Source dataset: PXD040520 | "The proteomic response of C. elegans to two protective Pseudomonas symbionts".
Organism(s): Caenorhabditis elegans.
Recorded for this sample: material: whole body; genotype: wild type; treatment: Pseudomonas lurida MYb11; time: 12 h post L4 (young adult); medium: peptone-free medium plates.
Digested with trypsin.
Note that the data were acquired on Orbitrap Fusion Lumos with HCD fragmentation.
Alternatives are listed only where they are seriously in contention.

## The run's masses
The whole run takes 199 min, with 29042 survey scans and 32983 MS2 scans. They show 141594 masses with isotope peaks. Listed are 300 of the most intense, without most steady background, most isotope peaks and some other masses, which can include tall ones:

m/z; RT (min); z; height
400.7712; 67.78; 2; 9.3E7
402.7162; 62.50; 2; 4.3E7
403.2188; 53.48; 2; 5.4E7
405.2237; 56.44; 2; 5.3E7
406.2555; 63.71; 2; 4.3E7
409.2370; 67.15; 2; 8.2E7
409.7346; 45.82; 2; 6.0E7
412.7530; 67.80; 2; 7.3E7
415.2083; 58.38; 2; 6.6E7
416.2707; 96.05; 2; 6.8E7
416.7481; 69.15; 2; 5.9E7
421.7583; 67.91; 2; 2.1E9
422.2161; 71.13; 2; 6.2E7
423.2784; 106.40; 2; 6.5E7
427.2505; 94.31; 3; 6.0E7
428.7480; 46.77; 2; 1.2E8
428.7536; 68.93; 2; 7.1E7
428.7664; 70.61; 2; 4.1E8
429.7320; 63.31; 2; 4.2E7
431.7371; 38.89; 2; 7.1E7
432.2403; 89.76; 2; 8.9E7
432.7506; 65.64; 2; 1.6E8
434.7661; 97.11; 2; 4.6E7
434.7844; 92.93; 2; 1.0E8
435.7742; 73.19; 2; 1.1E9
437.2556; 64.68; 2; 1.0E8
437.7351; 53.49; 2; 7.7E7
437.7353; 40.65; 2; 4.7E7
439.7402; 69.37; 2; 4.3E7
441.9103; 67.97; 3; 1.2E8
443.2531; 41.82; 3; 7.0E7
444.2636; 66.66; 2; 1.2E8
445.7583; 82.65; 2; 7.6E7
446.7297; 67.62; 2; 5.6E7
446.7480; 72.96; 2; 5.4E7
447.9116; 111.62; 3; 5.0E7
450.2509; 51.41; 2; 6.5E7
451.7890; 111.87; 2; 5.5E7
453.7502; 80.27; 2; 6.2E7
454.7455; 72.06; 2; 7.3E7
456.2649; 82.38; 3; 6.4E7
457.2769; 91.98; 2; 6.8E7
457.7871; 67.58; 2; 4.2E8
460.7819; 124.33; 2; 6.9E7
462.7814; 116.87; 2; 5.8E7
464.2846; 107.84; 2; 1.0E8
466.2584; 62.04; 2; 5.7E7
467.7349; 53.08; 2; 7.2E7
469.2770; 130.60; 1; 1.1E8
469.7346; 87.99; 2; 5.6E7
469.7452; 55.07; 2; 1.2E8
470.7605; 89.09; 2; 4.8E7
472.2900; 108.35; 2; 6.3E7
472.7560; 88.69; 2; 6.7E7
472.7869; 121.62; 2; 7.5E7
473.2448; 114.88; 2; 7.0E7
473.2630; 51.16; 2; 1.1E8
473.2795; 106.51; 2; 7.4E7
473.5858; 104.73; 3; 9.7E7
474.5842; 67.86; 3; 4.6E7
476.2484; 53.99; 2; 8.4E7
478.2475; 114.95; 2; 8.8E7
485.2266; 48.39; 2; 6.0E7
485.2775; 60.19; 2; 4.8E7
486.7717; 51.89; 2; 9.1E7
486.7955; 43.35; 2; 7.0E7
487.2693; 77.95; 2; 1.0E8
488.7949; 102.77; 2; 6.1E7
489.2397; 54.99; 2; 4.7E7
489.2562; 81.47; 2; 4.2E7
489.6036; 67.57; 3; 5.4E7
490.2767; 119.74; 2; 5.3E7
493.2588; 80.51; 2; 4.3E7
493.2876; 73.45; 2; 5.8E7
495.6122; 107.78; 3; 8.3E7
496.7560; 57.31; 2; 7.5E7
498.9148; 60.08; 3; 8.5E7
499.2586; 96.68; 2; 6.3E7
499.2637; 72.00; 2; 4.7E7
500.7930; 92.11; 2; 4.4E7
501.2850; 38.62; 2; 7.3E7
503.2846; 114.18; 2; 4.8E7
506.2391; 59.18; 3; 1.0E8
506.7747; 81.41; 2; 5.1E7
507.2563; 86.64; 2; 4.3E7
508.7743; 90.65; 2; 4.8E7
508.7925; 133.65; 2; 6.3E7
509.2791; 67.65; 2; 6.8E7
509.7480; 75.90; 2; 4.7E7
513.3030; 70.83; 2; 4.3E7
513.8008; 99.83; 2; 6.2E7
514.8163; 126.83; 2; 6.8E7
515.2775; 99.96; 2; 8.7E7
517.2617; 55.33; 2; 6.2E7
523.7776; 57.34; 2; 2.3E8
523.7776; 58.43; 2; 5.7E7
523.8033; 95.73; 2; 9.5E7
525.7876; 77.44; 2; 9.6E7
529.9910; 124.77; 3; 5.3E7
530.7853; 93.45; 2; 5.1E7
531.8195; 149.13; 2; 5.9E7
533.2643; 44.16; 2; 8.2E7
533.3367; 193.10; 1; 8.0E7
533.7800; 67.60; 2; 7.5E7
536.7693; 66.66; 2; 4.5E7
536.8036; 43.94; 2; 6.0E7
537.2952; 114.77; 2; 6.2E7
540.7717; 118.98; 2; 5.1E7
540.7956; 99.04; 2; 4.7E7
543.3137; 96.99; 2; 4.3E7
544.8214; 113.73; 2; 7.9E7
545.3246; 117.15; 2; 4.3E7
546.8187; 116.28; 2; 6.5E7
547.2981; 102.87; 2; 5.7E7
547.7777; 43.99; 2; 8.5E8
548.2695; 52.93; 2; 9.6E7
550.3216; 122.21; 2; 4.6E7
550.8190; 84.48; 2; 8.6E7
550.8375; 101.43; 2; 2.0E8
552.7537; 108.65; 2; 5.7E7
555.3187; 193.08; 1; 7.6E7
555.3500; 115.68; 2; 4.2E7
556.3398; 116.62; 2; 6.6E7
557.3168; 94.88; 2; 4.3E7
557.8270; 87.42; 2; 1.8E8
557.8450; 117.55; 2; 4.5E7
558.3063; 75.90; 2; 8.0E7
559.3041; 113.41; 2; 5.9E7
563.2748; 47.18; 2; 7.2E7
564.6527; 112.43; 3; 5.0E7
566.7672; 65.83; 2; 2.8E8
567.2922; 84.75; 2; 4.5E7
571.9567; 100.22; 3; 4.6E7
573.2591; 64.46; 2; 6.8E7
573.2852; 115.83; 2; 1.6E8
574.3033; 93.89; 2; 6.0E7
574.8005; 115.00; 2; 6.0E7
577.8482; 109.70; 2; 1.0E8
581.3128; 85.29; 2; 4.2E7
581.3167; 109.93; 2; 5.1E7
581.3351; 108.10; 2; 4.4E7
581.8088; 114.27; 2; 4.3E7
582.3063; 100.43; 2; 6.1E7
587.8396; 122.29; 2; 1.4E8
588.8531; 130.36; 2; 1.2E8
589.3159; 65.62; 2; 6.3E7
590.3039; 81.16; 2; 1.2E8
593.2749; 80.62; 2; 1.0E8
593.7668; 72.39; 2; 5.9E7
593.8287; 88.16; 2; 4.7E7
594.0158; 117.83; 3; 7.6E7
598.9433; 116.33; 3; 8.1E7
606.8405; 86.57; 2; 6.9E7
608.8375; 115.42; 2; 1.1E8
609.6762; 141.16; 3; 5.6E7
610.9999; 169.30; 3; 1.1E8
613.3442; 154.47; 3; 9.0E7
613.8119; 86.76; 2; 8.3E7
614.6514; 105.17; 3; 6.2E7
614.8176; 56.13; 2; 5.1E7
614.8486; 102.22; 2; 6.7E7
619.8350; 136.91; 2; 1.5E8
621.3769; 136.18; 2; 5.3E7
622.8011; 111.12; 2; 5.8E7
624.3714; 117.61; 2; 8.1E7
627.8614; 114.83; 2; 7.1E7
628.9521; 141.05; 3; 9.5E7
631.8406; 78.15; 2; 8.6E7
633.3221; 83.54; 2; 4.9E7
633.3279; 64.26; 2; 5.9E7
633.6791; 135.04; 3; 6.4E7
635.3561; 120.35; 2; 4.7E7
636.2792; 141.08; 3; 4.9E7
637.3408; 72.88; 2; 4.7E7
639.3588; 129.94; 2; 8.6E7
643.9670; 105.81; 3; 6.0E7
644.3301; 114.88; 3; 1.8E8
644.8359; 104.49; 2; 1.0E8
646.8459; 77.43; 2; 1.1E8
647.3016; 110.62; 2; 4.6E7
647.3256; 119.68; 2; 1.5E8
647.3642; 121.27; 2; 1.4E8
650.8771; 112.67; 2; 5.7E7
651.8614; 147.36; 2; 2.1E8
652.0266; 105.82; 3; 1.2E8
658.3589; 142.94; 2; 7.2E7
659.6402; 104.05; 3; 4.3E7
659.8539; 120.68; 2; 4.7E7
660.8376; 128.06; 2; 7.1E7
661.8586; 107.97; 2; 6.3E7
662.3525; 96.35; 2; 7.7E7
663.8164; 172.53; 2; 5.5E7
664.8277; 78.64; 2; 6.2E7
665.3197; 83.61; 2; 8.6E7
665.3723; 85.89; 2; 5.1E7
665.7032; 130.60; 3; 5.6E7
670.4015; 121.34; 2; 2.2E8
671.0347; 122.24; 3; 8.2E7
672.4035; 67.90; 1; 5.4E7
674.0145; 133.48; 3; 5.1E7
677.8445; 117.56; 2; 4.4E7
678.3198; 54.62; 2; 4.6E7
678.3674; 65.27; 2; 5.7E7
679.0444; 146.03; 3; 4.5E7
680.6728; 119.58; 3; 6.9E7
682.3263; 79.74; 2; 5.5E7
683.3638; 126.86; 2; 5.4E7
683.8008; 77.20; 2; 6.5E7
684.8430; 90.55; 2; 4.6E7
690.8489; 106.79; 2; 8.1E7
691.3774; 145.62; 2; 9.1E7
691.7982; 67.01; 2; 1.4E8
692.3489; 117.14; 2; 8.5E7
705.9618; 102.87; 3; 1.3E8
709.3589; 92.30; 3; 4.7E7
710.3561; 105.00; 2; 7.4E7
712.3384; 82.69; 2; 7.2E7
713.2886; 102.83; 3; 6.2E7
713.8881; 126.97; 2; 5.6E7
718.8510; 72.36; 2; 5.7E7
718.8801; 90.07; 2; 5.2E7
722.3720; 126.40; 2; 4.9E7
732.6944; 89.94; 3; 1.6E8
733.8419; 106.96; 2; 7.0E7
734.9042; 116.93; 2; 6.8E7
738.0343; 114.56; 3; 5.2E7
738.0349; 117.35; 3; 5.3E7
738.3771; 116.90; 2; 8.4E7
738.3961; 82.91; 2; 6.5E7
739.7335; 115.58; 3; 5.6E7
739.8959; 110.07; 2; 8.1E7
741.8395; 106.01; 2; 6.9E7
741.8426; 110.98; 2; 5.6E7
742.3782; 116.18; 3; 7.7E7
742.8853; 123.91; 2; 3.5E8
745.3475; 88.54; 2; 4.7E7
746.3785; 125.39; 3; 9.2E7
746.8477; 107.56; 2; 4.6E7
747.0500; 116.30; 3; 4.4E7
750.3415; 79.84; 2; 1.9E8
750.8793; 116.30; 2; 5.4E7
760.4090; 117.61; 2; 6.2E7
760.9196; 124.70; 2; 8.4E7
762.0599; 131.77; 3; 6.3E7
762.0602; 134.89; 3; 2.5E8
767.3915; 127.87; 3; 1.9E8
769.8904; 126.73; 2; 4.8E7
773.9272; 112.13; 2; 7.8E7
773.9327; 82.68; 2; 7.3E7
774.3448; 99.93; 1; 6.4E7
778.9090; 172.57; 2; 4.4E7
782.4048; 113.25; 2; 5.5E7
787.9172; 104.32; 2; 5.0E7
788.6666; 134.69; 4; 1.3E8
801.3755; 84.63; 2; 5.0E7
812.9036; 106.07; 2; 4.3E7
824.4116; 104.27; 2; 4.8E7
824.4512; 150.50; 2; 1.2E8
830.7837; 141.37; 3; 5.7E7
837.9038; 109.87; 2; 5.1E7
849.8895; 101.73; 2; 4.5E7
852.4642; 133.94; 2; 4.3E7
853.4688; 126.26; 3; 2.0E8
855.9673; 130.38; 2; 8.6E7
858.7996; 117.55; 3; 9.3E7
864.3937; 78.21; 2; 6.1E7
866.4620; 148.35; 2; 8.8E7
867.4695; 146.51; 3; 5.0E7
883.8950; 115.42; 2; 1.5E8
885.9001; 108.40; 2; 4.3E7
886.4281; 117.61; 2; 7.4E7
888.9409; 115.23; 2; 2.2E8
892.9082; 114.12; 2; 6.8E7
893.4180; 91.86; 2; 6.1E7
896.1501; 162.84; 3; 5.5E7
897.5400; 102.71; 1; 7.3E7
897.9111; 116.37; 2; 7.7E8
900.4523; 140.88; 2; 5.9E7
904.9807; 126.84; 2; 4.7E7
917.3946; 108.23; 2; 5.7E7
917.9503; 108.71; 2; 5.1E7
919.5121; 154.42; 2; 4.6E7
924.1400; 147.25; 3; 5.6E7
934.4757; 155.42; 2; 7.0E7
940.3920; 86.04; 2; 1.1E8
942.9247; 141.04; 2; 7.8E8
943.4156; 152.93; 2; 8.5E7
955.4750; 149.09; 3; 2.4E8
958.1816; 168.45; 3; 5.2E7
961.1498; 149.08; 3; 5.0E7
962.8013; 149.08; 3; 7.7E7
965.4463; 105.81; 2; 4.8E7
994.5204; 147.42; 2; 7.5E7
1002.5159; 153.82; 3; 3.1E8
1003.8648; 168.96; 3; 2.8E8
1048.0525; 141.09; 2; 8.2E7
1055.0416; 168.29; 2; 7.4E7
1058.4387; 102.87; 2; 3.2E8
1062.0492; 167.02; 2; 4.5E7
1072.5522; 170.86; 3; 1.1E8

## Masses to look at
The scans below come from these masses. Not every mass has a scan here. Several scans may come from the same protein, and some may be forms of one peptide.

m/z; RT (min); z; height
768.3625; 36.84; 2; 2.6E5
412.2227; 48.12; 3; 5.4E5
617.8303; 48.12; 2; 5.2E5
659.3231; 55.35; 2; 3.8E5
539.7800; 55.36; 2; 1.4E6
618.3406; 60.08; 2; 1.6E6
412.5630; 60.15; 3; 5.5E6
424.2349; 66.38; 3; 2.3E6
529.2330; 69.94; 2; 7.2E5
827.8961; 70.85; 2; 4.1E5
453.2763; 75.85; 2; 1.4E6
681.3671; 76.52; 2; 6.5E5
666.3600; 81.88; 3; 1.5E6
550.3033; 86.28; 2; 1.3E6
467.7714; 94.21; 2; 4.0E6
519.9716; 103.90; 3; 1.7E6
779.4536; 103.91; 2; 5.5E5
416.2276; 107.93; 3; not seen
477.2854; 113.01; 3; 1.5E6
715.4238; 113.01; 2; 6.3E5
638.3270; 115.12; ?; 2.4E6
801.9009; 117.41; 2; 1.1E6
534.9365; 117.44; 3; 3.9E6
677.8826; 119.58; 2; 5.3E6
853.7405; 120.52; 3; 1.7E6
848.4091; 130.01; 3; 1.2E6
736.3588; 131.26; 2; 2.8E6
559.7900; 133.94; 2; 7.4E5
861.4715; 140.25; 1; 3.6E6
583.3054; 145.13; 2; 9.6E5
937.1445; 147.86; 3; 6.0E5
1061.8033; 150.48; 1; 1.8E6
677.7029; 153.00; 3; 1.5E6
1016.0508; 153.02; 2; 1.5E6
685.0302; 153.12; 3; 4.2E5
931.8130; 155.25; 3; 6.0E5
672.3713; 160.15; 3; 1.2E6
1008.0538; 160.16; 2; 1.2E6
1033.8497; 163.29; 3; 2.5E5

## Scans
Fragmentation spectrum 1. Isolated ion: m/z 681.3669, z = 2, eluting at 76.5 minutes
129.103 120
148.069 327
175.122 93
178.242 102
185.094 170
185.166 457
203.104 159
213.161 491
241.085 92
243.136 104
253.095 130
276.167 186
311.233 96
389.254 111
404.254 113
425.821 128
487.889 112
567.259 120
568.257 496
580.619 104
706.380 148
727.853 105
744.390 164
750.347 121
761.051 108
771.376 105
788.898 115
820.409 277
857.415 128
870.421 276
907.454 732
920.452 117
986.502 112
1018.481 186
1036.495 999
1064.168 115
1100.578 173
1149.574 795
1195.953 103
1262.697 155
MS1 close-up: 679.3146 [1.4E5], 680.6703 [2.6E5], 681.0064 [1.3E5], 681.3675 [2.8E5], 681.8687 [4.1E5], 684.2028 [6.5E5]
Top hit: VLIESNSETITR
Match confidence: near certain, 99%
Protein: Flavin-containing monooxygenase (C01H6.4, Q17585)
Peaks accounted for: {"175.122": "y1", "185.166": "a2", "213.161": "b2", "243.136": "IE internal", "276.167": "y2", "389.254": "y3", "706.380": "y6", "820.409": "y7", "907.454": "y8", "1018.481": "y9-18", "1036.495": "y9", "1149.574": "y10"}

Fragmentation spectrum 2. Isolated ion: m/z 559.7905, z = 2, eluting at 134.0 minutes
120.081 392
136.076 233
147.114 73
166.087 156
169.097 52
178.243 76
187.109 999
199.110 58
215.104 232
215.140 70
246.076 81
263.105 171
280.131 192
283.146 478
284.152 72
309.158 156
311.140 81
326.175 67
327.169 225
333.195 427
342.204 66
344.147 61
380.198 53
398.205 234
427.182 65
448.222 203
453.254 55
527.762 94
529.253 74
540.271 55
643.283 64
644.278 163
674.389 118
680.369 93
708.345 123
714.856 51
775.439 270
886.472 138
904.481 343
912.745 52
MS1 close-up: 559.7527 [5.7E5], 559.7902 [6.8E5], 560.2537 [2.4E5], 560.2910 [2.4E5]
Top hit: DVETILDWK
Match confidence: near certain, 99%
Protein: Cytoplasmic aconitate hydratase (aco-1, Q23500)
Peaks accounted for: {"147.114": "y1", "187.109": "a2", "215.104": "b2", "215.140": "TI internal", "333.195": "y2", "342.204": "ILD internal", "344.147": "b3", "427.182": "b4-18", "448.222": "y3", "540.271": "b5-18", "674.389": "y5", "775.439": "y6", "886.472": "y7-18", "904.481": "y7"}

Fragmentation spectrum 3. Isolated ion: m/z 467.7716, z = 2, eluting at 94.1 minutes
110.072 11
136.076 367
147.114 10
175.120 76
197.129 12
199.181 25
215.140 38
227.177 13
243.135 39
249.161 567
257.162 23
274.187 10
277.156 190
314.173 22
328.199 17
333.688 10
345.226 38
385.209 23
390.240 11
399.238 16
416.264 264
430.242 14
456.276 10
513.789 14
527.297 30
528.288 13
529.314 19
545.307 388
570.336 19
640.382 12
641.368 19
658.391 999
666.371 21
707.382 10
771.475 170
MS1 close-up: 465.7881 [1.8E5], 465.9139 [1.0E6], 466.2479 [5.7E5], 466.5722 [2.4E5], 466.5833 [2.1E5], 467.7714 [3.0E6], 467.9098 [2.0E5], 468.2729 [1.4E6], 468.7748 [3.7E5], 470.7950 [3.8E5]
Top hit: YLLEAAVR
Match confidence: near certain, 99%
Protein: Cytoplasmic aconitate hydratase (aco-1, Q23500)
Peaks accounted for: {"136.076": "imm. Y", "175.120": "y1", "199.181": "LL-28 internal", "215.140": "LE-28 internal", "227.177": "LL internal", "243.135": "LE internal", "249.161": "a2", "257.162": "y2-17", "274.187": "y2", "277.156": "b2", "314.173": "LEA internal", "328.199": "y3-17", "345.226": "y3", "385.209": "LEAA internal", "390.240": "b3", "399.238": "y4-17", "416.264": "y4", "527.297": "y5-18", "545.307": "y5", "640.382": "y6-18", "641.368": "y6-17", "658.391": "y6", "771.475": "y7"}

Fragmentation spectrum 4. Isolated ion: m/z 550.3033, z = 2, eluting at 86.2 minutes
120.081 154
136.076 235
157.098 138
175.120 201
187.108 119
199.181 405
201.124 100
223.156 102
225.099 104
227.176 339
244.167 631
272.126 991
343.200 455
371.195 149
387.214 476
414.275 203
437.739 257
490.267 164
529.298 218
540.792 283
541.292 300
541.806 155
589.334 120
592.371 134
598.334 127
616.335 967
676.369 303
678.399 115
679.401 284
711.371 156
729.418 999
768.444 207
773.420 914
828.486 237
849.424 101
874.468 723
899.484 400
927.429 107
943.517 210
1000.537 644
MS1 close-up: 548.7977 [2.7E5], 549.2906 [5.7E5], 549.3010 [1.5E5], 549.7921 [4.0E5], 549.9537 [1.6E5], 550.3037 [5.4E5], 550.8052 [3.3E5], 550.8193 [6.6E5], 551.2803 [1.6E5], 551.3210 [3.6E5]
Top hit: VGDVISN(deam)GLPK
Match confidence: near certain, 99%
Protein: KH domain-containing protein akap-1 (akap-1, Q09285)
Peaks accounted for: {"157.098": "b2", "201.124": "IS internal", "244.167": "y2", "272.126": "b3", "343.200": "a4", "371.195": "b4", "414.275": "y4", "529.298": "y5", "616.335": "y6", "729.418": "y7", "828.486": "y8", "943.517": "y9", "1000.537": "y10"}

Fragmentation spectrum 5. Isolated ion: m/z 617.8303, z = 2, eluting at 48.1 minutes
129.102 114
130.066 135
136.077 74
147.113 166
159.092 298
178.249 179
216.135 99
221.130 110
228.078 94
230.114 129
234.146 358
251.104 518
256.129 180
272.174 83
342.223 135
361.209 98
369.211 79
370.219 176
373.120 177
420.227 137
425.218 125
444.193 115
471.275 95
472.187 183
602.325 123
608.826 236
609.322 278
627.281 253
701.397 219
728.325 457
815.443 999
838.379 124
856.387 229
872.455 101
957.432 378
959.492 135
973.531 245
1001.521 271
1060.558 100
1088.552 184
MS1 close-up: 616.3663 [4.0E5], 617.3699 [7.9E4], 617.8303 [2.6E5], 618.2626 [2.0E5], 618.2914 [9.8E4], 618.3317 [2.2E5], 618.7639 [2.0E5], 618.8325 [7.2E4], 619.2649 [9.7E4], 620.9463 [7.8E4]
Top hit: RVATSSVNWSK
Match confidence: near certain, 99%
Protein: ATP synthase subunit d, mitochondrial (atp-5, Q17763)
Peaks accounted for: {"129.102": "y1-18", "147.113": "y1", "159.092": "imm. W", "216.135": "y2-18", "234.146": "y2", "420.227": "y3", "602.325": "b6", "608.826": "precursor-18^2+", "609.322": "precursor-17^2+", "701.397": "b7", "815.443": "b8", "973.531": "a9", "1001.521": "b9", "1060.558": "a10", "1088.552": "b10"}
Probable second peptide in the scan: DYTQTSDYSR/2 at m/z 618.26, with y3 425.218, y6 728.325, y7 856.387, y8 957.432

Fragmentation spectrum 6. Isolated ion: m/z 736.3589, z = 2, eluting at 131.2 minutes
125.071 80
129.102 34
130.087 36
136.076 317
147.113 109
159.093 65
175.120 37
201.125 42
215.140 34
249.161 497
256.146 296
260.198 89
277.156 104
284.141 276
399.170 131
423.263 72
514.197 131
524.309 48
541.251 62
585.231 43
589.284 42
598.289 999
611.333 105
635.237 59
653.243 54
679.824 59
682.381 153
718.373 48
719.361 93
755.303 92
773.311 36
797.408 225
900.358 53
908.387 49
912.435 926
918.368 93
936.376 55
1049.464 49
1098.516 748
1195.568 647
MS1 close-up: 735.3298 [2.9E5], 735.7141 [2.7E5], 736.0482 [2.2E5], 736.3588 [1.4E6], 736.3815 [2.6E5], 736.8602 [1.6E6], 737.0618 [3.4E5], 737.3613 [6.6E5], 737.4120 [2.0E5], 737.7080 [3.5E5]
Top hit: LYPWDDASTYIK
Match confidence: near certain, 99%
Protein: Cytoplasmic aconitate hydratase (aco-1, Q23500)
Peaks accounted for: {"129.102": "y1-18", "130.087": "y1-17", "136.076": "imm. Y", "147.113": "y1", "159.093": "imm. W", "249.161": "a2", "256.146": "PW-28 internal", "260.198": "y2", "277.156": "b2", "284.141": "PW internal", "399.170": "PWD internal", "423.263": "y3", "514.197": "PWDD internal", "524.309": "y4", "541.251": "y9-17^2+", "585.231": "PWDDA internal", "589.284": "y10-18^2+", "598.289": "y10^2+", "679.824": "y11^2+", "682.381": "y6", "797.408": "y7", "912.435": "y8", "1049.464": "b9", "1098.516": "y9", "1195.568": "y10"}

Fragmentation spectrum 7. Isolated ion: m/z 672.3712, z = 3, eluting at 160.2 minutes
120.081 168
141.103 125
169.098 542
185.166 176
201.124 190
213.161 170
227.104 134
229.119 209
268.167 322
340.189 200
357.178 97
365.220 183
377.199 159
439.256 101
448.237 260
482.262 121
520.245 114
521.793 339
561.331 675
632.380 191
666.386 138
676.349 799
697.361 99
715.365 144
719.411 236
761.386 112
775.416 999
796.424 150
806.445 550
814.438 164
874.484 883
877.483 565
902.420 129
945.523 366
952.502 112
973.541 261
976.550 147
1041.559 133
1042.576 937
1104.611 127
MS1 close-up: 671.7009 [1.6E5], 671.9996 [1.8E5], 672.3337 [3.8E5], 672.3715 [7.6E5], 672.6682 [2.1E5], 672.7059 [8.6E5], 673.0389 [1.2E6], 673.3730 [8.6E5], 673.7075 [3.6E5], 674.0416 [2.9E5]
Top hit: VILQDFTGVPAVVDLAAMR
Match confidence: very likely, 90%
Protein: Cytoplasmic aconitate hydratase (aco-1, Q23500)
Peaks accounted for: {"120.081": "imm. F", "141.103": "PA-28 internal", "169.098": "PA internal", "185.166": "a2", "213.161": "b2", "268.167": "VPA internal", "357.178": "LQD internal", "377.199": "y3", "448.237": "y4", "482.262": "PAVVD internal", "521.793": "y10^2+", "676.349": "y6", "775.416": "y7", "945.523": "y9", "973.541": "b9", "1042.576": "y10"}
Probable second peptide in the scan: EVFPELVVGAVASSAPVFAK/3 at m/z 673.04, with b2 229.119, y3 365.220, y6 632.380, y7 719.411, y8 806.445, b7 814.438, y9 877.483, y10 976.550, y12 1104.611

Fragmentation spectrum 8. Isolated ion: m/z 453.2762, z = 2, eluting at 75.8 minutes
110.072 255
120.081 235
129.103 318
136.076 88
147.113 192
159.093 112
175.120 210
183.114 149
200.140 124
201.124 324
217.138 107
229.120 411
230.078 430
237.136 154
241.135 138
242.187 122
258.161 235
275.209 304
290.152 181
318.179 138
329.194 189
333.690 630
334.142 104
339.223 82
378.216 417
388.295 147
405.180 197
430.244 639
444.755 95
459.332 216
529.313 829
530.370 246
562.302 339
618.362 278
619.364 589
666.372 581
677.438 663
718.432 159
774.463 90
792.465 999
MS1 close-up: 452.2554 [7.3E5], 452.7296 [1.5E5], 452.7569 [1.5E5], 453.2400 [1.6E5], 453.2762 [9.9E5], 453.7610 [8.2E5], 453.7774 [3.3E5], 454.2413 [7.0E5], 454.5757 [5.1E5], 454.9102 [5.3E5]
Top hit: IDFAALKK
Match confidence: near certain, 99%
Protein: ATP synthase subunit d, mitochondrial (atp-5, Q17763)
Peaks accounted for: {"120.081": "imm. F", "129.103": "y1-18", "147.113": "y1", "201.124": "a2", "229.120": "b2", "275.209": "y2", "290.152": "FAA internal", "334.142": "DFA internal", "339.223": "y6^2+", "388.295": "y3", "405.180": "DFAA internal", "459.332": "y4", "530.370": "y5", "677.438": "y6", "774.463": "y7-18", "792.465": "y7"}

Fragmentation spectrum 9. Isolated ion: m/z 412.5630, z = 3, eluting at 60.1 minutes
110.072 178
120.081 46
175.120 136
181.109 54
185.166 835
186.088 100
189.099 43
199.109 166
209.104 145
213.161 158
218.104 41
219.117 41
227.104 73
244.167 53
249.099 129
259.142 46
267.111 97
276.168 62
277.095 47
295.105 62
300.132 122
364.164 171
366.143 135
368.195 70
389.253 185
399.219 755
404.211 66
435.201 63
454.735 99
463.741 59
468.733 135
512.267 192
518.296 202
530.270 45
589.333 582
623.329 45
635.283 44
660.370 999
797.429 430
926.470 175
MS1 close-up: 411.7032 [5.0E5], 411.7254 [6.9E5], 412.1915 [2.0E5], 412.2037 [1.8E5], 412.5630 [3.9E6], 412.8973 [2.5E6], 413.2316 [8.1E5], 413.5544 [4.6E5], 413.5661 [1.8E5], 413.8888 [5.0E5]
Top hit: LVPEHAAELTR
Match confidence: near certain, 99%
Protein: ATP synthase subunit d, mitochondrial (atp-5, Q17763)
Peaks accounted for: {"110.072": "imm. H", "175.120": "y1", "181.109": "HA-28 internal", "185.166": "a2", "199.109": "PE-28 internal", "209.104": "HA internal", "213.161": "b2", "227.104": "PE internal", "249.099": "EH-18 internal", "259.142": "y2-17", "267.111": "EH internal", "276.168": "y2", "364.164": "PEH internal", "389.253": "y3", "399.219": "y7^2+", "435.201": "PEHA internal", "454.735": "y8-18^2+", "463.741": "y8^2+", "512.267": "y9^2+", "518.296": "y4", "589.333": "y5", "635.283": "PEHAAE internal", "660.370": "y6", "797.429": "y7", "926.470": "y8"}

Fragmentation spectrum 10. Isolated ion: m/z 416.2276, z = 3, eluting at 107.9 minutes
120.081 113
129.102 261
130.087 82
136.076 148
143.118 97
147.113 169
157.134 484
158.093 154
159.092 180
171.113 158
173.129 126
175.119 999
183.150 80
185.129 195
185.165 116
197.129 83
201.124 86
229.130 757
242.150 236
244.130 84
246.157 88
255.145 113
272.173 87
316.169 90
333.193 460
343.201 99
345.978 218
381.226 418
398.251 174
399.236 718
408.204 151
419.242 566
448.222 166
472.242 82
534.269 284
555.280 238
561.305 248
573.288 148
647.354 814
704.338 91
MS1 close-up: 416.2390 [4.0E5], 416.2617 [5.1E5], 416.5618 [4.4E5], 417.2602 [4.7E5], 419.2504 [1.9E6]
Relative to scan 2, this peptide measures about 128.09 Da heavier. Shared peaks include that scan's y1, y2 and y3. Moved by the same mass: scan 2's b2 to 343.201 (b3 here), b3 to 472.242 (b4 here).
Top hit: KDVETILDWK
Match confidence: near certain, 99%
Protein: Cytoplasmic aconitate hydratase (aco-1, Q23500)
Peaks accounted for: {"129.102": "y1-18", "130.087": "y1-17", "147.113": "y1", "159.092": "imm. W", "244.130": "b2", "316.169": "y2-17", "333.193": "y2", "343.201": "b3", "448.222": "y3", "472.242": "b4", "555.280": "b5-18", "561.305": "y4", "573.288": "b5"}

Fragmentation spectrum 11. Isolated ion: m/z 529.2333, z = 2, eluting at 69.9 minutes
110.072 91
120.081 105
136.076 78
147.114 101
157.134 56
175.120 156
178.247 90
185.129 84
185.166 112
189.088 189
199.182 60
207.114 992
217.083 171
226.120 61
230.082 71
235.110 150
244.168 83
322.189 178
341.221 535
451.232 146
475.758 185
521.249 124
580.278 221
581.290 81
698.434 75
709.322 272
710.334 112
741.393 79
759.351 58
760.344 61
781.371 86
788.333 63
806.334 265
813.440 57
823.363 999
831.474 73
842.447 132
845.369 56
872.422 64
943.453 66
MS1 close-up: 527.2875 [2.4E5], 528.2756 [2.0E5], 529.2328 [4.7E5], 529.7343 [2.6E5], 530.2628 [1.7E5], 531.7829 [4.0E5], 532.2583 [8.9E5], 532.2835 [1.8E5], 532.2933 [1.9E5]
Top hit: SFNEEEFR
Match confidence: near certain, 99%
Protein: KH domain-containing protein akap-1 (akap-1, Q09285)
Peaks accounted for: {"120.081": "imm. F", "175.120": "y1", "207.114": "a2", "235.110": "b2", "322.189": "y2", "451.232": "y3", "580.278": "y4", "709.322": "y5", "806.334": "y6-17", "823.363": "y6"}

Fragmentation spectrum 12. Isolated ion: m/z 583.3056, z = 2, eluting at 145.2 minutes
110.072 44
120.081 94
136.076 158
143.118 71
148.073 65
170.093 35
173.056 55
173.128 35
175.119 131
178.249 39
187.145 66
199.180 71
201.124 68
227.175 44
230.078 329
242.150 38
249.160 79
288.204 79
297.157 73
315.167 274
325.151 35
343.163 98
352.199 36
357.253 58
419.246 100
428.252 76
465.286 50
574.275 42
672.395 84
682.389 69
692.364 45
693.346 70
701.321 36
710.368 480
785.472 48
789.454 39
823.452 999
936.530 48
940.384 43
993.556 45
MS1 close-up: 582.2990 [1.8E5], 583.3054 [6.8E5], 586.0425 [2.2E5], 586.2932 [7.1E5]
Top hit: N(deam)GGILQYMIR
Match confidence: near certain, 98%
Protein: Cytoplasmic aconitate hydratase (aco-1, Q23500)
Peaks accounted for: {"136.076": "imm. Y", "173.056": "b2", "175.119": "y1", "199.180": "IL-28 internal", "227.175": "IL internal", "230.078": "b3", "242.150": "LQ internal", "288.204": "y2", "315.167": "a4", "325.151": "b4-18", "343.163": "b4", "419.246": "y3", "693.346": "y5-17", "710.368": "y5", "823.452": "y6", "936.530": "y7", "993.556": "y8"}

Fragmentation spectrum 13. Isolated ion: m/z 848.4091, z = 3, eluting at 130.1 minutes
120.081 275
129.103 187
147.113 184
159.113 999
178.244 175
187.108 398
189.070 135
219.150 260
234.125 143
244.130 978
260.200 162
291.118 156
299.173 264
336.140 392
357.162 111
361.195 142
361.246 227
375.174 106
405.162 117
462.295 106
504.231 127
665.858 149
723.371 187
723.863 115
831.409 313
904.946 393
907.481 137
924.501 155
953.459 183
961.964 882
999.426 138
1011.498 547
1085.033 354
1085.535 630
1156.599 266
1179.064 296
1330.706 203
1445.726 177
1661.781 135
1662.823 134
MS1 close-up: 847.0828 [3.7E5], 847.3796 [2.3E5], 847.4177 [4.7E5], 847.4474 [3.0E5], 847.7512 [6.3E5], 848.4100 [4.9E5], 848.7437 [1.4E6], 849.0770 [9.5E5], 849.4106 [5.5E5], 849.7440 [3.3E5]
Top hit: SVGMFVNFTDDSYRPTYTTTLK
Match confidence: near certain, 99%
Protein: Cytoplasmic aconitate hydratase (aco-1, Q23500)
Peaks accounted for: {"120.081": "imm. F", "129.103": "y1-18", "147.113": "y1", "159.113": "a2", "187.108": "b2", "189.070": "GM internal", "244.130": "b3", "260.200": "y2", "336.140": "GMF internal", "357.162": "b4-18", "361.246": "y3", "375.174": "b4", "462.295": "y4", "504.231": "b5-18", "665.858": "y11^2+", "723.371": "y12^2+", "831.409": "y14^2+", "904.946": "y15^2+", "907.481": "y8-17", "924.501": "y8", "953.459": "y16-17^2+", "961.964": "y16^2+", "1011.498": "y17^2+", "1085.033": "y18^2+", "1085.535": "y18^2+ isotope", "1179.064": "y20^2+", "1330.706": "y11", "1445.726": "y12"}

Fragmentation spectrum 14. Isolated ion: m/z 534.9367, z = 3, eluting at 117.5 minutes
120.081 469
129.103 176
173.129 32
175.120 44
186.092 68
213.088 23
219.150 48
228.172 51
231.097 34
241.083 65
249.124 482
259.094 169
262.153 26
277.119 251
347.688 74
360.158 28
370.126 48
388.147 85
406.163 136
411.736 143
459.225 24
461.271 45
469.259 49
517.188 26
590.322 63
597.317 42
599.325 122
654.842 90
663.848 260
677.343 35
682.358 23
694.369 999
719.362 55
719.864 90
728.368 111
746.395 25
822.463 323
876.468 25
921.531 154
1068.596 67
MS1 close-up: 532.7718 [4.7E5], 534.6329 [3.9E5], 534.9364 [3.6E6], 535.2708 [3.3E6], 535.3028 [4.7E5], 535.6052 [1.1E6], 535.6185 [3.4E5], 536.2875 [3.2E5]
Top hit: FEEEFVKPQFFR
Match confidence: near certain, 99%
Protein: Cytoplasmic aconitate hydratase (aco-1, Q23500)
Peaks accounted for: {"120.081": "imm. F", "175.120": "y1", "228.172": "VK internal", "231.097": "EE-28 internal", "241.083": "EE-18 internal", "249.124": "a2", "259.094": "EE internal", "277.119": "b2", "347.688": "y5^2+", "388.147": "b3-18", "406.163": "b3", "411.736": "y6^2+", "461.271": "y7^2+", "469.259": "y3", "590.322": "y9-18^2+", "597.317": "y4", "599.325": "y9^2+", "654.842": "y10-18^2+", "663.848": "y10^2+", "677.343": "y5-17", "694.369": "y5", "719.362": "y11-18^2+", "719.864": "y11-18^2+ isotope", "728.368": "y11^2+", "822.463": "y6", "921.531": "y7", "1068.596": "y8"}

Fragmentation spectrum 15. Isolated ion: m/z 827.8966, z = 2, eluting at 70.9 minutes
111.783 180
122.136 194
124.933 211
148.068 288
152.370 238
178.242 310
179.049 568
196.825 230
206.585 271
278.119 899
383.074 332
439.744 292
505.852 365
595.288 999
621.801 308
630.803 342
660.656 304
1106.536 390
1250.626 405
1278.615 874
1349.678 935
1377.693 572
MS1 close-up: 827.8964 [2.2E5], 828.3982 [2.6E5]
Top hit: RPSFSSQTSQTAVVC(cam)
Match confidence: very likely, 90%
Protein: KH domain-containing protein akap-1 (akap-1, Q09285)
Peaks accounted for: {"179.049": "y1", "278.119": "y2", "595.288": "b11-18^2+", "630.803": "b12-18^2+", "1106.536": "b10", "1250.626": "a12", "1278.615": "b12", "1377.693": "b13"}

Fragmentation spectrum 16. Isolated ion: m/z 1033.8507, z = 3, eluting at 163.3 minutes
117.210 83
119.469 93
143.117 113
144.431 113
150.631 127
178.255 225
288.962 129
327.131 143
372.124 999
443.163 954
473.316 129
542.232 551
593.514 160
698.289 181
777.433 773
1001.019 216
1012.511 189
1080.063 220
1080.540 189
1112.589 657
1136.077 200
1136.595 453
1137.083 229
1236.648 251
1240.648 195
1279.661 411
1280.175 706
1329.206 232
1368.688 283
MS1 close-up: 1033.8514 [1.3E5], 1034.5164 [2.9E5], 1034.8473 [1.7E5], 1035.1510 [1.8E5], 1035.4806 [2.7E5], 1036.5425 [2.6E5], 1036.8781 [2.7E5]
Top hit: C(pyrocam)EVAVSSIISASHFFIQQPTHPSFASLR
Match confidence: toss-up, 40%
Not ruled out: another sequence or form, toss-up, 60%
Protein: KH domain-containing protein akap-1 (akap-1, Q09285), if the peptide is right
Peaks accounted for: {"372.124": "b3", "443.163": "b4", "542.232": "b5", "698.289": "b7-18", "777.433": "y7", "1112.589": "y10", "1136.077": "y20^2+", "1240.648": "y11", "1279.661": "y23^2+", "1329.206": "y24^2+", "1368.688": "y12"}

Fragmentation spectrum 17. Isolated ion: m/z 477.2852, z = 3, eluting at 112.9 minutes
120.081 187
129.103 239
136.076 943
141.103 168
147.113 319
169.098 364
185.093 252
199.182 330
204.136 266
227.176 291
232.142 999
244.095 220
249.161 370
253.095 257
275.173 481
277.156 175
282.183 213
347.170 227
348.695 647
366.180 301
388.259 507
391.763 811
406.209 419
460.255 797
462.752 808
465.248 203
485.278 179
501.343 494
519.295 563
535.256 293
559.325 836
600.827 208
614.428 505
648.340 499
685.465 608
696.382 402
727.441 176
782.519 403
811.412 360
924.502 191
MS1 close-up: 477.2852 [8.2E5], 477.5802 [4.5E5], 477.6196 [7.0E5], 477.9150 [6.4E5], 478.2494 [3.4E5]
Top hit: YKDAGIPAIILAGK
Match confidence: near certain, 99%
Protein: Cytoplasmic aconitate hydratase (aco-1, Q23500)
Peaks accounted for: {"129.103": "y1-18", "136.076": "imm. Y", "147.113": "y1", "204.136": "y2", "244.095": "DAG internal", "275.173": "y3", "282.183": "IPA internal", "388.259": "y4", "391.763": "y8^2+", "501.343": "y5", "535.256": "b5", "614.428": "y6", "648.340": "b6", "685.465": "y7", "782.519": "y8"}

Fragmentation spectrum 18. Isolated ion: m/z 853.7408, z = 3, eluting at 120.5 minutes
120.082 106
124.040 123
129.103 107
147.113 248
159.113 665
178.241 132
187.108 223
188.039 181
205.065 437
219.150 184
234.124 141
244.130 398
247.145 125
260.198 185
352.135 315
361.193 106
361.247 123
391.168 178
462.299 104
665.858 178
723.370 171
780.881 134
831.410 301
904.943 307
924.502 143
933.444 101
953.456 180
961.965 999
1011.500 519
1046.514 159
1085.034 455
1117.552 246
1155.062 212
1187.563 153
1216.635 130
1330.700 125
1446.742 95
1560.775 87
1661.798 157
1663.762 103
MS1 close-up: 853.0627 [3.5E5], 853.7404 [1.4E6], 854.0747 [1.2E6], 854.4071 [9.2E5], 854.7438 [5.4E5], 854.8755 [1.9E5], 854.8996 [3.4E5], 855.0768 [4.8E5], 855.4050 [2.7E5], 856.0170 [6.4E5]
Relative to scan 13, the neutral mass is about 16.00 Da heavier. The peaks in common include that scan's y11, y11^2+, y12^2+, y14^2+, y15^2+, y16^2+, y17^2+ and y18^2+. Moved by the same mass: that scan's b4 to 391.168.
Top hit: SVGM(ox)FVNFTDDSYRPTYTTTLK
Match confidence: near certain, 99%
Protein: Cytoplasmic aconitate hydratase (aco-1, Q23500)
Peaks accounted for: {"120.082": "imm. F", "129.103": "y1-18", "147.113": "y1", "159.113": "a2", "187.108": "b2", "205.065": "GM(ox) internal", "219.150": "FV-28 internal", "244.130": "b3", "247.145": "FV internal", "260.198": "y2", "352.135": "GM(ox)F internal", "361.247": "y3", "391.168": "b4", "462.299": "y4", "665.858": "y11^2+", "723.370": "y12^2+", "780.881": "y13^2+", "831.410": "y14^2+", "904.943": "y15^2+", "924.502": "y8", "953.456": "y16-17^2+", "961.965": "y16^2+", "1011.500": "y17^2+", "1085.034": "y18^2+", "1330.700": "y11", "1560.775": "y13", "1661.798": "y14"}

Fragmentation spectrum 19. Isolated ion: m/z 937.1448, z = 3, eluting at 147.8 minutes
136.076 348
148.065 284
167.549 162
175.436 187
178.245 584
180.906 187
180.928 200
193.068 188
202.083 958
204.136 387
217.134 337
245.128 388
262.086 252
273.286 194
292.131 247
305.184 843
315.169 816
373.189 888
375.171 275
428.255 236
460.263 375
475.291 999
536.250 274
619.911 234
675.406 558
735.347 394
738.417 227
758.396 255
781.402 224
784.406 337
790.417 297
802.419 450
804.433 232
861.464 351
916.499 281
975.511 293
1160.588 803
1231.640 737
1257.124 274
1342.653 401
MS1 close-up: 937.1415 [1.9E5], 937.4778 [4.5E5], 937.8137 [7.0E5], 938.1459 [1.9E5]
Top hit: SNLIGM(ox)GIIPFQYQAGQNADSLGLTGK
Match confidence: near certain, 99%
Protein: Cytoplasmic aconitate hydratase (aco-1, Q23500)
Peaks accounted for: {"136.076": "imm. Y", "202.083": "b2", "204.136": "y2", "217.134": "PF-28 internal", "245.128": "PF internal", "262.086": "GM(ox)G internal", "292.131": "QY internal", "305.184": "y3", "315.169": "b3", "373.189": "PFQ internal", "375.171": "IGM(ox)G internal", "428.255": "b4", "475.291": "y5", "536.250": "PFQY internal", "675.406": "y7", "735.347": "PFQYQA internal", "738.417": "b8-64", "784.406": "b8-18", "790.417": "y8", "802.419": "b8", "861.464": "y9", "975.511": "y10", "1160.588": "y12", "1231.640": "y13", "1342.653": "y14-17"}

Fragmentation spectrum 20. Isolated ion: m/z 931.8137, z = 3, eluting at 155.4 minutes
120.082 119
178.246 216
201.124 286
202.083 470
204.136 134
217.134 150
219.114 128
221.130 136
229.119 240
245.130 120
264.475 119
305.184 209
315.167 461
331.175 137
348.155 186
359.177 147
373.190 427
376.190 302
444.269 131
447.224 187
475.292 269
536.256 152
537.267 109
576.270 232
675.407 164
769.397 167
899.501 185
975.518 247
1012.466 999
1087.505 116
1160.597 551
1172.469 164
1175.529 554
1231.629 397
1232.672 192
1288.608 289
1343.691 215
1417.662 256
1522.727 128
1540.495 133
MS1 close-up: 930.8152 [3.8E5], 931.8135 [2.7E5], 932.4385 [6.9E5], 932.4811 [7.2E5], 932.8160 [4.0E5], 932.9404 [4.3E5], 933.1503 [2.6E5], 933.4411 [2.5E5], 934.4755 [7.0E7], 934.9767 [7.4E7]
Against scan 19, this peptide measures about 15.99 Da lighter. The peaks in common include scan 19's b3, y2, y3, y5, y7, y10, y12 and y13.
Top hit: SNLIGMGIIPFQYQAGQNADSLGLTGK
Match confidence: very likely, 90%
Protein: Cytoplasmic aconitate hydratase (aco-1, Q23500)
Peaks accounted for: {"120.082": "imm. F", "201.124": "y4-17^2+", "202.083": "b2", "204.136": "y2", "305.184": "y3", "315.167": "b3", "359.177": "IGMG internal", "373.190": "PFQ internal", "475.292": "y5", "536.256": "PFQY internal", "675.407": "y7", "769.397": "b8-17", "899.501": "b9", "975.518": "y10", "1160.597": "y12", "1231.629": "y13"}

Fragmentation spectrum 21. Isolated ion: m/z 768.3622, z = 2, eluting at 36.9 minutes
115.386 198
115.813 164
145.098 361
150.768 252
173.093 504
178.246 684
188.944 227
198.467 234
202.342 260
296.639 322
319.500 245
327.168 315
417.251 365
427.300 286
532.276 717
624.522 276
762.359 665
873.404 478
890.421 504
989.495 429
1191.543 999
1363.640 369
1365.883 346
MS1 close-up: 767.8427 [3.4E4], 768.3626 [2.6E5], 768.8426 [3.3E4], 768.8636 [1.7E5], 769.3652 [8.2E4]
Top hit: TATASDVQTEN(deam)GNVK
Match confidence: near certain, 98%
Protein: KH domain-containing protein akap-1 (akap-1, Q09285)
Peaks accounted for: {"145.098": "a2", "173.093": "b2", "327.168": "b4-18", "417.251": "y4", "532.276": "y5", "762.359": "y7", "873.404": "y8-17", "890.421": "y8", "989.495": "y9", "1191.543": "y11", "1363.640": "y13"}

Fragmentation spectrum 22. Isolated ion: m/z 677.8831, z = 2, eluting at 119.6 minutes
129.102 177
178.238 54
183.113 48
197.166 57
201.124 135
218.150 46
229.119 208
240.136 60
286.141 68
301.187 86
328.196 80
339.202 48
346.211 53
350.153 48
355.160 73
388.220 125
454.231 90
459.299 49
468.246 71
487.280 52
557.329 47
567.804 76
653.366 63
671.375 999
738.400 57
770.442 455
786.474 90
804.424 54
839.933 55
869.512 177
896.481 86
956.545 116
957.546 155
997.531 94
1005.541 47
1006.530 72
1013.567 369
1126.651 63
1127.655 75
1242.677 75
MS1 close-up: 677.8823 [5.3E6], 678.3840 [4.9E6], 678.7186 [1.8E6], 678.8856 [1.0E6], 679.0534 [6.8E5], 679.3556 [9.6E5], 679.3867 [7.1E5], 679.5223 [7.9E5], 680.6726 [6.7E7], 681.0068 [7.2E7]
Top hit: LDLGSVVPSVSGPK
Match confidence: near certain, 99%
Protein: Cytoplasmic aconitate hydratase (aco-1, Q23500)
Peaks accounted for: {"129.102": "y1-18", "201.124": "a2", "229.119": "b2", "286.141": "DLG internal", "301.187": "y3", "388.220": "y4", "468.246": "b5-18", "653.366": "y7-18", "671.375": "y7", "770.442": "y8", "869.512": "y9", "956.545": "y10", "1013.567": "y11", "1126.651": "y12", "1127.655": "y12 isotope"}

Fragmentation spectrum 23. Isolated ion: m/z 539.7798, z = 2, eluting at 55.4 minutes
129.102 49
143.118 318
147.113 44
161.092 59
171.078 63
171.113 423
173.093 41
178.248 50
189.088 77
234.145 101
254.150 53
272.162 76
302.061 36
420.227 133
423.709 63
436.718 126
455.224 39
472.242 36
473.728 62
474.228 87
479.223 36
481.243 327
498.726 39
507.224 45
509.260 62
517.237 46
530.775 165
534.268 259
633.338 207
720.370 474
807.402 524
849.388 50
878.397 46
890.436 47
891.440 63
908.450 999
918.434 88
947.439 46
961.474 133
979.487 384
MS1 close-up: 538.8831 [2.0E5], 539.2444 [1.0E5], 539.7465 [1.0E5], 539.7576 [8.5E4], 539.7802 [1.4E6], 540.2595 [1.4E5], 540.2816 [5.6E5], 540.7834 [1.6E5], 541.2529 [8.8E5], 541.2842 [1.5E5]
Compared with scan 5, this peptide measures about 156.10 Da lighter. Recurring here: that scan's y1, y2 and y3.
Top hit: VATSSVNWSK
Match confidence: near certain, 99%
Protein: ATP synthase subunit d, mitochondrial (atp-5, Q17763)
Peaks accounted for: {"129.102": "y1-18", "143.118": "a2", "147.113": "y1", "161.092": "TS-28 internal", "171.078": "TS-18 internal", "171.113": "b2", "173.093": "AT internal", "189.088": "TS internal", "234.145": "y2", "254.150": "b3-18", "272.162": "b3", "420.227": "y3", "481.243": "y9-18^2+", "517.237": "y4-17", "530.775": "precursor-18^2+", "534.268": "y4", "633.338": "y5", "720.370": "y6", "807.402": "y7", "890.436": "y8-18", "908.450": "y8", "961.474": "y9-18", "979.487": "y9"}

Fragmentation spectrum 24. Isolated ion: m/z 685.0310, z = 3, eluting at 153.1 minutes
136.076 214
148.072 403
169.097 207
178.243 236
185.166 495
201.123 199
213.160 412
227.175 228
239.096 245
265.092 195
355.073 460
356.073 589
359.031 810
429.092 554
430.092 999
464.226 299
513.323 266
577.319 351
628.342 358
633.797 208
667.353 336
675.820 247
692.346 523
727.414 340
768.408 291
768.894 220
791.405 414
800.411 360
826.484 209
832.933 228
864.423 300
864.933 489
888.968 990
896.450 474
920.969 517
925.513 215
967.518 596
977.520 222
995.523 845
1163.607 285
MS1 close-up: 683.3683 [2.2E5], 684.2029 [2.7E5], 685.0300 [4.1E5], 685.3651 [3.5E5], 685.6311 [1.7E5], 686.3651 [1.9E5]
Top hit: VILQDFTGVPAVVDLAAM(ox)R plus a sodium ion in place of a proton (+21.982 Da), site not determined
Match confidence: very likely, 90%
Protein: Cytoplasmic aconitate hydratase (aco-1, Q23500)
Peaks accounted for: {"185.166": "a2", "213.160": "b2", "464.226": "y4", "577.319": "y5", "628.342": "y6-64", "692.346": "y6", "727.414": "y7-64", "791.405": "y7", "826.484": "y8-64", "864.423": "y16^2+", "888.968": "y17-64^2+", "896.450": "b8", "920.969": "y17^2+", "967.518": "a9", "977.520": "y18^2+", "995.523": "b9", "1163.607": "b11"}

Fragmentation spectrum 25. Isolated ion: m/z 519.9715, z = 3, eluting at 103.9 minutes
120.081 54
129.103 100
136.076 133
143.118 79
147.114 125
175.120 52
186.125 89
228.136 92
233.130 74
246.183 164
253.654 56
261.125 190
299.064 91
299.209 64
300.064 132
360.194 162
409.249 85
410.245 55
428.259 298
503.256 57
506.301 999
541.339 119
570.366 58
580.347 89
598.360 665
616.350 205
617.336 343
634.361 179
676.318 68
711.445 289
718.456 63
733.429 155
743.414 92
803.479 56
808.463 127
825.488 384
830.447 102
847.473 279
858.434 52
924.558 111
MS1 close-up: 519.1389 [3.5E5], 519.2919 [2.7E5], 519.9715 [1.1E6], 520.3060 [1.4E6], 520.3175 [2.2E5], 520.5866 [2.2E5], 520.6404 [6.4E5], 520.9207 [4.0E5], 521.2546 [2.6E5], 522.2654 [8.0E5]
Top hit: KAVELGLNVQPYVK
Match confidence: near certain, 99%
Protein: Cytoplasmic aconitate hydratase (aco-1, Q23500)
Peaks accounted for: {"129.103": "y1-18", "136.076": "imm. Y", "147.114": "y1", "228.136": "LN internal", "233.130": "PY-28 internal", "246.183": "y2", "253.654": "y4^2+", "261.125": "PY internal", "299.209": "b3", "360.194": "PYV internal", "409.249": "y3", "410.245": "b4-18", "506.301": "y4", "541.339": "b5", "570.366": "a6", "580.347": "b6-18", "598.360": "b6", "617.336": "y5-17", "634.361": "y5", "711.445": "b7", "733.429": "y6", "808.463": "b8-17", "825.488": "b8", "830.447": "y7-17", "847.473": "y7", "924.558": "b9"}

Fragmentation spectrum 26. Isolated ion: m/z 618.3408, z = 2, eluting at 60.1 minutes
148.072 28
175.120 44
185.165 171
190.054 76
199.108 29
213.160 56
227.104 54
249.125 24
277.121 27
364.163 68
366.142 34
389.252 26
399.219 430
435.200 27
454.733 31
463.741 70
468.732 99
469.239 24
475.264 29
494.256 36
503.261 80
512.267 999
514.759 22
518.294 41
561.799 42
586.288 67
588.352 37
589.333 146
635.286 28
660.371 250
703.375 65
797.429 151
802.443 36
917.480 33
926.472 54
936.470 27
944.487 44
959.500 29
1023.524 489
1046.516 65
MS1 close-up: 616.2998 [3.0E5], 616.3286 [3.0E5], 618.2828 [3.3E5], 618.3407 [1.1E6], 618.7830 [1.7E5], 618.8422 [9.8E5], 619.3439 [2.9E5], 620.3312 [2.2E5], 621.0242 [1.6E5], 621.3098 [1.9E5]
Same neutral mass as scan 9, in a different charge state and at about the same time. The peaks in common include that scan's y4, y5, y6, y7, y7^2+, y8, y8^2+ and y9^2+.
Top hit: LVPEHAAELTR
Match confidence: near certain, 99%
Protein: ATP synthase subunit d, mitochondrial (atp-5, Q17763)
Peaks accounted for: {"175.120": "y1", "185.165": "a2", "199.108": "PE-28 internal", "213.160": "b2", "227.104": "PE internal", "364.163": "PEH internal", "389.252": "y3", "399.219": "y7^2+", "435.200": "PEHA internal", "454.733": "y8-18^2+", "463.741": "y8^2+", "503.261": "y9-18^2+", "512.267": "y9^2+", "518.294": "y4", "561.799": "y10^2+", "589.333": "y5", "660.371": "y6", "797.429": "y7", "926.472": "y8", "1023.524": "y9"}

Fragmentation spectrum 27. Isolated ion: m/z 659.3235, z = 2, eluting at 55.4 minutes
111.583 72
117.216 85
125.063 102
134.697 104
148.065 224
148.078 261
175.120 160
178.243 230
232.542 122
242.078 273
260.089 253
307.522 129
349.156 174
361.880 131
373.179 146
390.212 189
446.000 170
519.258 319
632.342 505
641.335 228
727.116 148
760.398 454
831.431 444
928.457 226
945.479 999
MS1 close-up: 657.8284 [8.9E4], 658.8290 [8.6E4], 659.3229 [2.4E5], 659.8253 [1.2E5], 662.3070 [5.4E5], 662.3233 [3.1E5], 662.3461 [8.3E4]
Top hit: GSDINAQIETNR
Match confidence: near certain, 99%
Protein: Ankyrin repeat and KH domain-containing protein mask-1 (mask-1, Q21920)
Peaks accounted for: {"175.120": "y1", "242.078": "b3-18", "260.089": "b3", "390.212": "y3", "519.258": "y4", "632.342": "y5", "760.398": "y6", "831.431": "y7", "928.457": "y8-17", "945.479": "y8"}

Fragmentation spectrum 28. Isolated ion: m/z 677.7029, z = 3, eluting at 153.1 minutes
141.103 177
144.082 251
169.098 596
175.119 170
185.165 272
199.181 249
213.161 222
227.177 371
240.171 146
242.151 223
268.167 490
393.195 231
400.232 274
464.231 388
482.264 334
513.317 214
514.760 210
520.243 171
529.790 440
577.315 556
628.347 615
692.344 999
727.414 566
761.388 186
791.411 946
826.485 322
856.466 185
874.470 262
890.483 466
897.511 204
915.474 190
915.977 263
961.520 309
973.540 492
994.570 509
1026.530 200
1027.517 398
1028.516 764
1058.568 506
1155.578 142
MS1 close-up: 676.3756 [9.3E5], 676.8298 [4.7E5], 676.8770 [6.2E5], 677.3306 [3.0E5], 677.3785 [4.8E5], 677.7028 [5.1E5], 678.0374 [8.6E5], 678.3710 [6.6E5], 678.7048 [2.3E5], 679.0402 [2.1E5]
Against scan 7, the neutral mass is about 16.00 Da heavier. Shared peaks include scan 7's b2 and b9. Moved by the same mass: that scan's y3 to 393.195, y4 to 464.231, y6 to 692.344, y7 to 791.411, y9 to 961.520.
Top hit: VILQDFTGVPAVVDLAAM(ox)R
Match confidence: near certain, 99%
Protein: Cytoplasmic aconitate hydratase (aco-1, Q23500)
Peaks accounted for: {"141.103": "PA-28 internal", "169.098": "PA internal", "175.119": "y1", "185.165": "a2", "199.181": "IL-28 internal", "213.161": "b2", "227.177": "IL internal", "242.151": "LQ internal", "268.167": "VPA internal", "393.195": "y3", "400.232": "y4-64", "464.231": "y4", "482.264": "PAVVD internal", "513.317": "y5-64", "529.790": "y10^2+", "577.315": "y5", "628.347": "y6-64", "692.344": "y6", "727.414": "y7-64", "791.411": "y7", "826.485": "y8-64", "856.466": "b8-18", "874.470": "b8", "890.483": "y8", "961.520": "y9", "973.540": "b9", "994.570": "y10-64", "1058.568": "y10"}

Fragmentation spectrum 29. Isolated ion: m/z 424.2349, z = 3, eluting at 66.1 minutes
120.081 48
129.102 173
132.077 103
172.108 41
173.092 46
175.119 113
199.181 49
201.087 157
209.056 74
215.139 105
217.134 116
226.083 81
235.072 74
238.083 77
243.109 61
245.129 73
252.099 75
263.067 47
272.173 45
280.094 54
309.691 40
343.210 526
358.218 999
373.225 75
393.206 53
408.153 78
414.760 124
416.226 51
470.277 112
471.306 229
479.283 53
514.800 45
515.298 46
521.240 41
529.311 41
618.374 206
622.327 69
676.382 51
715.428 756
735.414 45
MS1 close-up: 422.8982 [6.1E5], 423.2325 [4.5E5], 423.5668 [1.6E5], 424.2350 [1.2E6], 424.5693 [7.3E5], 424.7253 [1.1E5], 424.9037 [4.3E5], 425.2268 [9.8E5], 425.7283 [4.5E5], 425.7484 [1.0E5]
Top hit: NQAEIPFKPAR
Match confidence: near certain, 99%
Protein: Cytoplasmic aconitate hydratase (aco-1, Q23500)
Peaks accounted for: {"120.081": "imm. F", "172.108": "y3^2+", "173.092": "AE-28 internal", "175.119": "y1", "201.087": "AE internal", "217.134": "PF-28 internal", "226.083": "b2-17", "243.109": "b2", "245.129": "PF internal", "309.691": "y5^2+", "343.210": "y3", "358.218": "y6^2+", "373.225": "PFK internal", "414.760": "y7^2+", "470.277": "y8-18^2+", "471.306": "y4", "479.283": "y8^2+", "514.800": "y9^2+", "515.298": "y9^2+ isotope", "618.374": "y5", "715.428": "y6"}

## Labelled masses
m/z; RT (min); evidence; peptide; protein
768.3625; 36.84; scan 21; TATASDVQTEN(deam)GNVK; akap-1
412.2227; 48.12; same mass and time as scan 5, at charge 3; RVATSSVNWSK; atp-5
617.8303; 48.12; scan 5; RVATSSVNWSK; atp-5
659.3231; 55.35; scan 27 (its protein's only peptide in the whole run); GSDINAQIETNR; mask-1 (rests on one peptide)
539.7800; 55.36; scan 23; VATSSVNWSK; atp-5
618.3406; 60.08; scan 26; LVPEHAAELTR; atp-5
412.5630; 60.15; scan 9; LVPEHAAELTR; atp-5
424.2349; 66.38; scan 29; NQAEIPFKPAR; aco-1
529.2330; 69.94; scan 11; SFNEEEFR; akap-1
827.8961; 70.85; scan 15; RPSFSSQTSQTAVVC(cam); akap-1
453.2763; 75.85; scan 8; IDFAALKK; atp-5
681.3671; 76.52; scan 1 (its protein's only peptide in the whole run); VLIESNSETITR; C01H6.4 (rests on one peptide)
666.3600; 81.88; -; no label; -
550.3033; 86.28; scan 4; VGDVISN(deam)GLPK; akap-1
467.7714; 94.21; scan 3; YLLEAAVR; aco-1
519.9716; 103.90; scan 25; KAVELGLNVQPYVK; aco-1
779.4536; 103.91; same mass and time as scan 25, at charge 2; KAVELGLNVQPYVK; aco-1
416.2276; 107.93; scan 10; KDVETILDWK; aco-1
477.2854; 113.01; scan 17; YKDAGIPAIILAGK; aco-1
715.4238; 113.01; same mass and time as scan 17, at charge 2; YKDAGIPAIILAGK; aco-1
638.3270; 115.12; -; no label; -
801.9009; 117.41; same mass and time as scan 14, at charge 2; FEEEFVKPQFFR; aco-1
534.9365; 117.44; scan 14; FEEEFVKPQFFR; aco-1
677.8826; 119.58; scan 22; LDLGSVVPSVSGPK; aco-1
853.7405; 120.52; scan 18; SVGM(ox)FVNFTDDSYRPTYTTTLK; aco-1
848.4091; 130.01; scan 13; SVGMFVNFTDDSYRPTYTTTLK; aco-1
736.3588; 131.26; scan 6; LYPWDDASTYIK; aco-1
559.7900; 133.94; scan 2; DVETILDWK; aco-1
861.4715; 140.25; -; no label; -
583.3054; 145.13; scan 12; N(deam)GGILQYMIR; aco-1
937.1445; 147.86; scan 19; SNLIGM(ox)GIIPFQYQAGQNADSLGLTGK; aco-1
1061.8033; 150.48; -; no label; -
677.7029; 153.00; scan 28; VILQDFTGVPAVVDLAAM(ox)R; aco-1
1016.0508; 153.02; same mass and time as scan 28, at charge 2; VILQDFTGVPAVVDLAAM(ox)R; aco-1
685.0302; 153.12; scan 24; VILQDFTGVPAVVDLAAM(ox)R with a sodium ion in place of a proton (+21.982 Da) (unlocalised); aco-1
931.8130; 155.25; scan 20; SNLIGMGIIPFQYQAGQNADSLGLTGK; aco-1
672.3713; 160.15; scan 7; VILQDFTGVPAVVDLAAMR; aco-1
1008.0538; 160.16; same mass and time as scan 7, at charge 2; VILQDFTGVPAVVDLAAMR; aco-1
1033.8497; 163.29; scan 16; C(pyrocam)EVAVSSIISASHFFIQQPTHPSFASLR (only a guess); akap-1, if the peptide is right

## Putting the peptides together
- Scans 2, 3, 6, 7, 10, 12, 13, 14, 17, 18, 19, 20, 22, 24, 25, 28 and 29: 13 peptides of Cytoplasmic aconitate hydratase (aco-1, Q23500). These scans cover residues 39-46, 56-65, 70-99, 338-373, 454-467, 597-608, 631-642, 757-770, 804-830 and 874-883 of its 887 residues.
- Scans 4, 11, 15 and 21: 4 peptides of KH domain-containing protein akap-1 (akap-1, Q09285). These scans cover residues 140-165, 367-374 and 853-867 of its 867 residues. Scan 16 may belong here too.
- Scans 5, 8, 9, 23 and 26: 4 peptides of ATP synthase subunit d, mitochondrial (atp-5, Q17763). These scans cover residues 7-17, 22-32 and 54-61 of its 191 residues.